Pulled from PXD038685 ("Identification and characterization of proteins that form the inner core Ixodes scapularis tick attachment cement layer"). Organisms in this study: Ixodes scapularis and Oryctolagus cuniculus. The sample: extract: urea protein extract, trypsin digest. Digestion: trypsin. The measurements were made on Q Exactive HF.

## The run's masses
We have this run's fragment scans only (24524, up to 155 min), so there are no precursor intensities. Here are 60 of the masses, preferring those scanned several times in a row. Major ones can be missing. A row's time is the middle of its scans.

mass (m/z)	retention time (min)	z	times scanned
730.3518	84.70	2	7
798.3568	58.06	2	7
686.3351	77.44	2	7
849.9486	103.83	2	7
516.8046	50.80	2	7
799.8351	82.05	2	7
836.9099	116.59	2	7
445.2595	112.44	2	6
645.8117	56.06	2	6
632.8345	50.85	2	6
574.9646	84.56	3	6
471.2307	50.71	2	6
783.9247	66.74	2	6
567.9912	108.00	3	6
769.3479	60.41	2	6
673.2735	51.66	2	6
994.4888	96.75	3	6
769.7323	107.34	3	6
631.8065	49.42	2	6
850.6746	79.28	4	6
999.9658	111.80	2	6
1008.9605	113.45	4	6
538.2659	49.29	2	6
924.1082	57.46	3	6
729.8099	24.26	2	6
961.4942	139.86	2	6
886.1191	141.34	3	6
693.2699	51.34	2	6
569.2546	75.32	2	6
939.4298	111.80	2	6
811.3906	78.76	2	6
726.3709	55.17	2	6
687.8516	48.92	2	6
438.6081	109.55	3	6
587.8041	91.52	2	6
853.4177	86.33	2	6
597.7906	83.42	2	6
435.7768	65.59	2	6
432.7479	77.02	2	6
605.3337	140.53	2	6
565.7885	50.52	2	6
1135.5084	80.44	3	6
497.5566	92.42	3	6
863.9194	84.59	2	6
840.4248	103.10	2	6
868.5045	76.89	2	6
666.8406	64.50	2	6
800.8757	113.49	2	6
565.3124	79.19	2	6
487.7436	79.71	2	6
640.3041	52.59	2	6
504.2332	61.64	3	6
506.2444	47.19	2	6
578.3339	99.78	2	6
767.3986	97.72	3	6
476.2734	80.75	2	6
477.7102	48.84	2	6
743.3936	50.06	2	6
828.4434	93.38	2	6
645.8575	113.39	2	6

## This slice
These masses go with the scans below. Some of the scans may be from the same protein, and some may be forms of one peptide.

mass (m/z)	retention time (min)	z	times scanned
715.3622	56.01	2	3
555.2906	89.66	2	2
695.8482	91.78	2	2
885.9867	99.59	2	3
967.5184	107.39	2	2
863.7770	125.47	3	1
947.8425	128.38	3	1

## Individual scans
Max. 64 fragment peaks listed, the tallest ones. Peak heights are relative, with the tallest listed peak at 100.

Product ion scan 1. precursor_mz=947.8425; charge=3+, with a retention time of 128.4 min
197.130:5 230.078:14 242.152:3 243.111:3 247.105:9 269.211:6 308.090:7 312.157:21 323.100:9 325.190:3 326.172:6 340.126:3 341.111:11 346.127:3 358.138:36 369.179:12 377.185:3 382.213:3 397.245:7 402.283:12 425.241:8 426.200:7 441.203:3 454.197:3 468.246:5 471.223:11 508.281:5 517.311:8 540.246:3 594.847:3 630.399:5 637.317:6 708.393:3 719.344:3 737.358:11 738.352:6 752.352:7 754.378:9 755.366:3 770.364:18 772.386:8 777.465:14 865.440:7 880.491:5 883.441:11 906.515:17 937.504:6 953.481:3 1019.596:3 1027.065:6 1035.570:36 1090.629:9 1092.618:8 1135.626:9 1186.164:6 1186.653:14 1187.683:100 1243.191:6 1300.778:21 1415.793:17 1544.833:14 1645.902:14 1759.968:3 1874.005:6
First choice: DNQLTSLPVDLTEDLPALEFLDVKR (99%)
Protein: Secreted protein, putative (8052433, B7PLI7)
Fragment assignments:
PV internal	197.13
b2	230.08
QL internal	242.15
NQ internal	243.11
PVD internal	312.16
DLP internal	326.17
b3-H2O	340.13
b3-NH3	341.11
TED internal	346.13
b3	358.14
SLPV internal	397.25
y3	402.28
LPVD internal	425.24
b4-NH3	454.20
b4	471.22
y4	517.31
y5	630.40
y12²⁺	708.39
b7-H2O	754.38
b7-NH3	755.37
b7	772.39
y6	777.47
y7	906.52
y16²⁺	937.50
y8	1019.60
y18-NH3²⁺	1027.07
y18²⁺	1035.57
y9	1090.63
y20²⁺	1135.63
y21²⁺	1186.16
y10	1187.68
y11	1300.78
y12	1415.79
y13	1544.83
y14	1645.90
y16	1874.01

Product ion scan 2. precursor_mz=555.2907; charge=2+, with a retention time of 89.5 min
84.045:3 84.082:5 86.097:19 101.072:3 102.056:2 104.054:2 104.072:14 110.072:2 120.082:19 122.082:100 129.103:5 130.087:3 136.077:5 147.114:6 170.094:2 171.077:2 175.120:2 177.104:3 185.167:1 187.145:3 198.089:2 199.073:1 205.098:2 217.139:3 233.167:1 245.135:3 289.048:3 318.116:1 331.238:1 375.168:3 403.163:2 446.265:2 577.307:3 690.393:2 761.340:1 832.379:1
First choice: QSGFLMDAIK (99%)
Protein: Glutathione peroxidase (IscW_ISCW022517, B7QG63)
Fragment assignments:
immonium Q-NH3	84.05
immonium K-NH3	84.08
immonium L/I	86.10
a1	101.07
immonium M	104.05
immonium F	120.08
y1-H2O	129.10
y1-NH3	130.09
y1	147.11
b2-H2O	198.09
b2-NH3	199.07
MDA internal	318.12
y3	331.24
b4-NH3	403.16
y4	446.27
y5	577.31
y6	690.39
b7-H2O	761.34
b8-H2O	832.38

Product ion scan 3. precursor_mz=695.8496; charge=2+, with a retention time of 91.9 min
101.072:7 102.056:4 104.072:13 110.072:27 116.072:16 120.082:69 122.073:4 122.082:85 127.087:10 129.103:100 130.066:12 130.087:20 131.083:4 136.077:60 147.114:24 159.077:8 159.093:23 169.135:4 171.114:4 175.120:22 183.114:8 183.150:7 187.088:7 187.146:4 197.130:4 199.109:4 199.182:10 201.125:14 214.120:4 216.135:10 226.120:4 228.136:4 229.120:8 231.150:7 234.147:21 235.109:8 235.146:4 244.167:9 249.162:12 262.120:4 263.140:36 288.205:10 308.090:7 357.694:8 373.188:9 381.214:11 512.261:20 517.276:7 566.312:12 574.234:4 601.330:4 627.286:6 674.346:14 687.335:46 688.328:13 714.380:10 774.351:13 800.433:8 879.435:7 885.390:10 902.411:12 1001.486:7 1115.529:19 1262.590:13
First choice: KFNVQFDMFSK (99%)
Protein: Glutathione peroxidase (IscW_ISCW022517, B7QG63)
Fragment assignments:
immonium Q	101.07
immonium F	120.08
y1-H2O	129.10
y1-NH3	130.09
y1	147.11
y2-H2O	216.14
y2	234.15
b3-NH3	373.19
y3	381.21
y4	512.26
y5	627.29
precursor-NH3²⁺	687.34
y6	774.35
b7	879.44
y7-NH3	885.39
y7	902.41
y8	1001.49
y9	1115.53
y10	1262.59

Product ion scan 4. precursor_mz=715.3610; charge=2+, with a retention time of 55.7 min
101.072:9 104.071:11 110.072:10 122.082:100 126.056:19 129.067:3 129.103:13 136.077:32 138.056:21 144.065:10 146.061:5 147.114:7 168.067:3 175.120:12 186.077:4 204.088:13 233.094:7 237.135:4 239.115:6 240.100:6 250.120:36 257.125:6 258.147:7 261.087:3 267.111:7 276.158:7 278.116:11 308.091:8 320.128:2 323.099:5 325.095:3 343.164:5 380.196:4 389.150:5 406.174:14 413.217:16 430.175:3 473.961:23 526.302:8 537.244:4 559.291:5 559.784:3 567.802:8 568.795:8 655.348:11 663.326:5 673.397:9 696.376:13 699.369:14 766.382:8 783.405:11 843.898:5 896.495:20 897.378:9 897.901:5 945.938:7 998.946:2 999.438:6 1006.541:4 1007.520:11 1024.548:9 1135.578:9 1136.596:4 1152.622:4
First choice: NYQQLQELHEK (99%)
Protein: Glutathione peroxidase (IscW_ISCW022517, B7QG63)
Fragment assignments:
immonium Q	101.07
immonium H	110.07
y1-H2O	129.10
immonium Y	136.08
y1	147.11
a2	250.12
y2-H2O	258.15
b2-NH3	261.09
y2	276.16
b2	278.12
ELH internal	380.20
b3-NH3	389.15
b3	406.17
y3	413.22
y4	526.30
y9-H2O²⁺	567.80
y5	655.35
y6-NH3	766.38
y6	783.41
y7	896.50
y8-H2O	1006.54
y8-NH3	1007.52
y8	1024.55
y9-NH3	1135.58

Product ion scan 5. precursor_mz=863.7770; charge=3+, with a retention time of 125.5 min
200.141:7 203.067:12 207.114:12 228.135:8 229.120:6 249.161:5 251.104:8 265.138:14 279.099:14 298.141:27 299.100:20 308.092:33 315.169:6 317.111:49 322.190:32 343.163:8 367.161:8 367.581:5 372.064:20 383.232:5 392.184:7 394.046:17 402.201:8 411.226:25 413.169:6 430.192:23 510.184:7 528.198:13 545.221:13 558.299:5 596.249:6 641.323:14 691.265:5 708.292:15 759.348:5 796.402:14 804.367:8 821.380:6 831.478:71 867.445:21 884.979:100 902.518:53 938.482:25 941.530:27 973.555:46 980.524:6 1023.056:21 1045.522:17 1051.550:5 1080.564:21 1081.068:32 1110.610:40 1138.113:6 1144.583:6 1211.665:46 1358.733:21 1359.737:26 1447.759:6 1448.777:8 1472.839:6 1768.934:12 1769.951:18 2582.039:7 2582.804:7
First choice: DSNLDYIPAELFTHAAPAVLEFR (99%)
Protein: Secreted protein, putative (8052433, B7PLI7)
Fragment assignments:
NL-CO internal	200.14
b2	203.07
NL internal	228.14
LD internal	229.12
DY-CO internal	251.10
DY internal	279.10
PAE internal	298.14
b3-H2O	299.10
SNL internal	315.17
b3	317.11
y2	322.19
NLD internal	343.16
LDY internal	392.18
a4	402.20
IPAE internal	411.23
b4-NH3	413.17
b4	430.19
b5-NH3	528.20
b5	545.22
PAELF internal	558.30
b6-NH3	691.27
b6	708.29
b7	821.38
y7	831.48
y16²⁺	884.98
y8	902.52
y17²⁺	941.53
y9	973.56
y18²⁺	1023.06
y19²⁺	1080.56
y19²⁺ isotope	1081.07
y10	1110.61
y11	1211.67
y12	1358.73
y12 isotope	1359.74
y16	1768.93
y16 isotope	1769.95

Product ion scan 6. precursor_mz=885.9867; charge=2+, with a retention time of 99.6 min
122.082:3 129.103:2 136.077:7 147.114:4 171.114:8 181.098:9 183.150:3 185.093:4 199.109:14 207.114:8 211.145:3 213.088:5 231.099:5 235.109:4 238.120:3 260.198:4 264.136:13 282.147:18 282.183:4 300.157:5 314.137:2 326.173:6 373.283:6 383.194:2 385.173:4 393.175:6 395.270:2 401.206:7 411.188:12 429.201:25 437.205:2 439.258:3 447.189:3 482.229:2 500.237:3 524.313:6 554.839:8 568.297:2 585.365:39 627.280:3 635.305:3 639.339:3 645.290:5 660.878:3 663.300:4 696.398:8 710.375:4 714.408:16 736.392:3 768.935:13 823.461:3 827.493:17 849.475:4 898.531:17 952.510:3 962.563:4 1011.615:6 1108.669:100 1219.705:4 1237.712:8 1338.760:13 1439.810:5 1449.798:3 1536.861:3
First choice: YAPTTEPLAIEPDLLK (99%)
Protein: Glutathione peroxidase (IscW_ISCW022517, B7QG63)
Fragment assignments:
y1-H2O	129.10
immonium Y	136.08
y1	147.11
PT-CO internal	171.11
PT-H2O internal	181.10
PL-CO internal	183.15
PD-CO internal	185.09
PT internal	199.11
a2	207.11
PL internal	211.15
PD internal	213.09
TE internal	231.10
b2	235.11
y2	260.20
PTT-H2O internal	282.15
PLA internal	282.18
PTT internal	300.16
PDL internal	326.17
y3	373.28
PLAI internal	395.27
PTTE internal	429.20
PDLL internal	439.26
PLAIE internal	524.31
y10²⁺	554.84
y5	585.37
a6	635.31
PTTEPL internal	639.34
b6-H2O	645.29
y12-H2O²⁺	660.88
b6	663.30
y6-H2O	696.40
y6	714.41
y14²⁺	768.94
y7	827.49
y8	898.53
y9	1011.62
y10	1108.67
y11-H2O	1219.71
y11	1237.71
y12	1338.76
y13	1439.81
y14	1536.86

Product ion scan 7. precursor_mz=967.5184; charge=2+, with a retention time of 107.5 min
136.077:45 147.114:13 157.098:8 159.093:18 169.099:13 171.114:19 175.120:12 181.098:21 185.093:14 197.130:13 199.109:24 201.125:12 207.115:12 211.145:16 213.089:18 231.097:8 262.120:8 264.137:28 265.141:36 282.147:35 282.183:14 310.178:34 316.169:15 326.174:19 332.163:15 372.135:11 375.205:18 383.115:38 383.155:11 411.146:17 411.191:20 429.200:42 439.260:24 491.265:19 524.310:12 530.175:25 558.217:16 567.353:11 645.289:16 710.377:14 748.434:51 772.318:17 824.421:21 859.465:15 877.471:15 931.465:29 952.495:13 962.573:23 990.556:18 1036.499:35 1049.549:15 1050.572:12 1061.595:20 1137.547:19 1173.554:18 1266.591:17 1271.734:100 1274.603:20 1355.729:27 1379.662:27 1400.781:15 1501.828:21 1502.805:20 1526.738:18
Relative to scan 6, this peptide measures about 163.06 Da heavier. Moved by the same mass: scan 6's y1 to 310.18 (y2 here), y5 to 748.43 (y6 here), y6 to 877.47 (y7 here), y7 to 990.56 (y8 here), y8 to 1061.60 (y9 here).
First choice: YAPTTEPLAIEPDLLKY (99%)
Protein: Glutathione peroxidase (IscW_ISCW022517, B7QG63)
Fragment assignments:
immonium Y	136.08
a2	207.12
PLA internal	282.18
y2	310.18
PDL internal	326.17
b3	332.16
PTTE internal	429.20
PDLL internal	439.26
PLAIE internal	524.31
PDLLK internal	567.35
b6-H2O	645.29
y6	748.43
y7-H2O	859.47
y7	877.47
y8	990.56
y9	1061.60
y11	1271.73
y12	1400.78
y13	1501.83

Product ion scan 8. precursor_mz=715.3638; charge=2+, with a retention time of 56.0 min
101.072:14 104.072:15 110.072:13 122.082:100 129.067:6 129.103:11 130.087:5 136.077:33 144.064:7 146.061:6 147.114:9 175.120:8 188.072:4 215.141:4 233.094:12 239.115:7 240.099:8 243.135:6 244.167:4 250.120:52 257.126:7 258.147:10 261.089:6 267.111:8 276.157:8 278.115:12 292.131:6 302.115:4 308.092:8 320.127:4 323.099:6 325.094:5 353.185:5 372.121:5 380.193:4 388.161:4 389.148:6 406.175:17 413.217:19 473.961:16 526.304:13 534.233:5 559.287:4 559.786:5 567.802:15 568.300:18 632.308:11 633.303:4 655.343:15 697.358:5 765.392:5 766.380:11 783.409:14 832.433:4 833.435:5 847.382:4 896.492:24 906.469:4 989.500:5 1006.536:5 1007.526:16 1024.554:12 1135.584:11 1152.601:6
Same precursor as scan 4 and at about the same time. Shared peaks include that scan's y1, y2, y3, y4, y5, y6, y7 and y8.
First choice: NYQQLQELHEK (99%)
Protein: Glutathione peroxidase (IscW_ISCW022517, B7QG63)
Fragment assignments:
immonium Q	101.07
immonium H	110.07
y1-H2O	129.10
y1-NH3	130.09
immonium Y	136.08
y1	147.11
EL-CO internal	215.14
HE-CO internal	239.12
EL internal	243.14
a2	250.12
QQ internal	257.13
y2-H2O	258.15
b2-NH3	261.09
HE internal	267.11
y2	276.16
b2	278.12
YQ internal	292.13
ELH internal	380.19
b3-H2O	388.16
b3-NH3	389.15
b3	406.18
y3	413.22
y4	526.30
b4	534.23
y9-H2O²⁺	567.80
y9-NH3²⁺	568.30
b10-H2O²⁺	633.30
y5	655.34
y6-H2O	765.39
y6-NH3	766.38
y6	783.41
y7	896.49
y8-H2O	1006.54
y8-NH3	1007.53
y8	1024.55
y9-NH3	1135.58
y9	1152.60

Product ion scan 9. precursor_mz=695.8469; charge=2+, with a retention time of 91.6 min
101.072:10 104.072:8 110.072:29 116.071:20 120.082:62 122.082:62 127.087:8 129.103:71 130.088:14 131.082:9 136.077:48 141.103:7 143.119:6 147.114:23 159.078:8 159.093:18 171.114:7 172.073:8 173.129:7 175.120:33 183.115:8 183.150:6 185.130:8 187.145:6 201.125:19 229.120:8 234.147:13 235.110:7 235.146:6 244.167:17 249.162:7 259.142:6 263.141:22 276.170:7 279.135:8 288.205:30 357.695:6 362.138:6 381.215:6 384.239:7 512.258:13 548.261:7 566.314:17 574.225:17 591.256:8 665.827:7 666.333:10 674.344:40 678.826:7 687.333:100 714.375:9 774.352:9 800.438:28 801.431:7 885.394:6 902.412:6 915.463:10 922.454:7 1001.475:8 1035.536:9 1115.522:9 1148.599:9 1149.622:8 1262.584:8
Same precursor as scan 3 and at about the same time. Recurring here: that scan's y2, y3, y4, y6, y7, y8, y9 and y10.
First choice: KFNVQFDMFSK (99%)
Protein: Glutathione peroxidase (IscW_ISCW022517, B7QG63)
Fragment assignments:
immonium Q	101.07
immonium F	120.08
y1-H2O	129.10
y1-NH3	130.09
y1	147.11
y2	234.15
b2-NH3	259.14
b2	276.17
y3	381.22
y4	512.26
precursor-NH3²⁺	687.33
y6	774.35
y7-NH3	885.39
y7	902.41
y8	1001.48
y9	1115.52
y10	1262.58

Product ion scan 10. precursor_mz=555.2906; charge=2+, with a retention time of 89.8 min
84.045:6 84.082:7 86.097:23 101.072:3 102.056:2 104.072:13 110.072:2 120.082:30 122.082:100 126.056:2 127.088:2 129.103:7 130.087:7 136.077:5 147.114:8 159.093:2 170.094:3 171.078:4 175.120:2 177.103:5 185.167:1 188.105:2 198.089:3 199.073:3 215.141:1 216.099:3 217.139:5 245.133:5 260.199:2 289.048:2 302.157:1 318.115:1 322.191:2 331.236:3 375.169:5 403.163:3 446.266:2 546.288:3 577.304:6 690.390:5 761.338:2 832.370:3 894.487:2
The same precursor as scan 2 and at about the same time. Shared peaks include scan 2's y1, y3, y4, y5 and y6.
First choice: QSGFLMDAIK (99%)
Protein: Glutathione peroxidase (IscW_ISCW022517, B7QG63)
Fragment assignments:
immonium Q-NH3	84.05
immonium K-NH3	84.08
immonium L/I	86.10
a1	101.07
immonium F	120.08
y1-H2O	129.10
y1-NH3	130.09
y1	147.11
a2	188.11
b2-H2O	198.09
b2-NH3	199.07
b2	216.10
y2	260.20
MDA internal	318.12
y3	331.24
b4-NH3	403.16
y4	446.27
precursor-H2O²⁺	546.29
y5	577.30
y6	690.39
b7-H2O	761.34
b8-H2O	832.37
y8	894.49

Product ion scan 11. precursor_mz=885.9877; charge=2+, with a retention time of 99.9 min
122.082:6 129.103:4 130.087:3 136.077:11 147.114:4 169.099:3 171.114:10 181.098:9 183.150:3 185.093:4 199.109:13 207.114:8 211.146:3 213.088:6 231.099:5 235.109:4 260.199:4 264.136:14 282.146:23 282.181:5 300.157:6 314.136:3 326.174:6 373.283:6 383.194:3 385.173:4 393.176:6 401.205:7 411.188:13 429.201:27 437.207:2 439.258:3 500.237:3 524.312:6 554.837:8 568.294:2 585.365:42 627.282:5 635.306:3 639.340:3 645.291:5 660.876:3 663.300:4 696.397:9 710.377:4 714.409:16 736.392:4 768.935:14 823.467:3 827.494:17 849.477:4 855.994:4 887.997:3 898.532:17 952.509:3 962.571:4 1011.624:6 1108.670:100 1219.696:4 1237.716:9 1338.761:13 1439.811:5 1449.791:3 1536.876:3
Same precursor as scan 6 and at about the same time. Recurring here: scan 6's y9, y10, y10²⁺, y11, y12, y13, y14 and y14²⁺.
First choice: YAPTTEPLAIEPDLLK (99%)
Protein: Glutathione peroxidase (IscW_ISCW022517, B7QG63)
Fragment assignments:
y1-H2O	129.10
y1-NH3	130.09
immonium Y	136.08
y1	147.11
AP internal	169.10
PT-CO internal	171.11
PT-H2O internal	181.10
PL-CO internal	183.15
PD-CO internal	185.09
PT internal	199.11
a2	207.11
PL internal	211.15
PD internal	213.09
TE internal	231.10
b2	235.11
y2	260.20
PTT-H2O internal	282.15
PLA internal	282.18
PTT internal	300.16
PDL internal	326.17
y3	373.28
PTTE internal	429.20
PDLL internal	439.26
PLAIE internal	524.31
y10²⁺	554.84
y5	585.37
a6	635.31
PTTEPL internal	639.34
b6-H2O	645.29
y12-H2O²⁺	660.88
b6	663.30
y6-H2O	696.40
y6	714.41
y14²⁺	768.94
y7	827.49
y8	898.53
y9	1011.62
y10	1108.67
y11-H2O	1219.70
y11	1237.72
y12	1338.76
y13	1439.81
y14	1536.88

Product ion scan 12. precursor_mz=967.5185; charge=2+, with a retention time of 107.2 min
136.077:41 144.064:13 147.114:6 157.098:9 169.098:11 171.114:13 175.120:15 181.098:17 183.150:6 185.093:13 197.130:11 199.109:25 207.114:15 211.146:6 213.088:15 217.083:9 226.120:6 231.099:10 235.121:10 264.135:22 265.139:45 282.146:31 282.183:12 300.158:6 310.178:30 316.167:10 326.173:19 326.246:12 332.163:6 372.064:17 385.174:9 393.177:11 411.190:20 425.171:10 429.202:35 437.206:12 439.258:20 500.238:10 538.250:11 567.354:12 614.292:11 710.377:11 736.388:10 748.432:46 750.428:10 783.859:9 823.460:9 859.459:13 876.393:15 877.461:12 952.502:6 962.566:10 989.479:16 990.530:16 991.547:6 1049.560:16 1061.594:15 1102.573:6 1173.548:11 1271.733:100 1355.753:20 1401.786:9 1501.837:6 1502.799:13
Same precursor as scan 7 and at about the same time. The peaks in common include that scan's b3, y2, y6, y9, y11 and y13.
First choice: YAPTTEPLAIEPDLLKY (90%)
Protein: Glutathione peroxidase (IscW_ISCW022517, B7QG63)
Fragment assignments:
immonium Y	136.08
a2	207.11
PTT-H2O internal	282.15
PLA internal	282.18
PTT internal	300.16
y2	310.18
PDL internal	326.17
b3	332.16
PTTE internal	429.20
PDLL internal	439.26
PDLLK internal	567.35
y6	748.43
y7-H2O	859.46
y9	1061.59
y11	1271.73
y13	1501.84

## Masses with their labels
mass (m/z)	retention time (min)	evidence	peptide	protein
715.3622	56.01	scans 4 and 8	NYQQLQELHEK	Glutathione peroxidase (B7QG63)
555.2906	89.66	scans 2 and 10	QSGFLMDAIK	Glutathione peroxidase (B7QG63)
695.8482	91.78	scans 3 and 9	KFNVQFDMFSK	Glutathione peroxidase (B7QG63)
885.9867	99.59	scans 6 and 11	YAPTTEPLAIEPDLLK	Glutathione peroxidase (B7QG63)
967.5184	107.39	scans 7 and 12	YAPTTEPLAIEPDLLKY	Glutathione peroxidase (B7QG63)
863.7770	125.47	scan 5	DSNLDYIPAELFTHAAPAVLEFR	Secreted protein, putative (B7PLI7)
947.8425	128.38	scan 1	DNQLTSLPVDLTEDLPALEFLDVKR	Secreted protein, putative (B7PLI7)

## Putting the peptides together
- Scans 1 and 5: 2 peptides of Secreted protein, putative (8052433, B7PLI7). These scans cover residues 67-89 and 217-241 of its 319 residues.
- Scans 2, 3, 4, 6, 7, 8, 9, 10, 11 and 12: 5 peptides of Glutathione peroxidase (IscW_ISCW022517, B7QG63). These scans cover residues 5-15, 49-59, 78-87 and 105-121 of its 122 residues.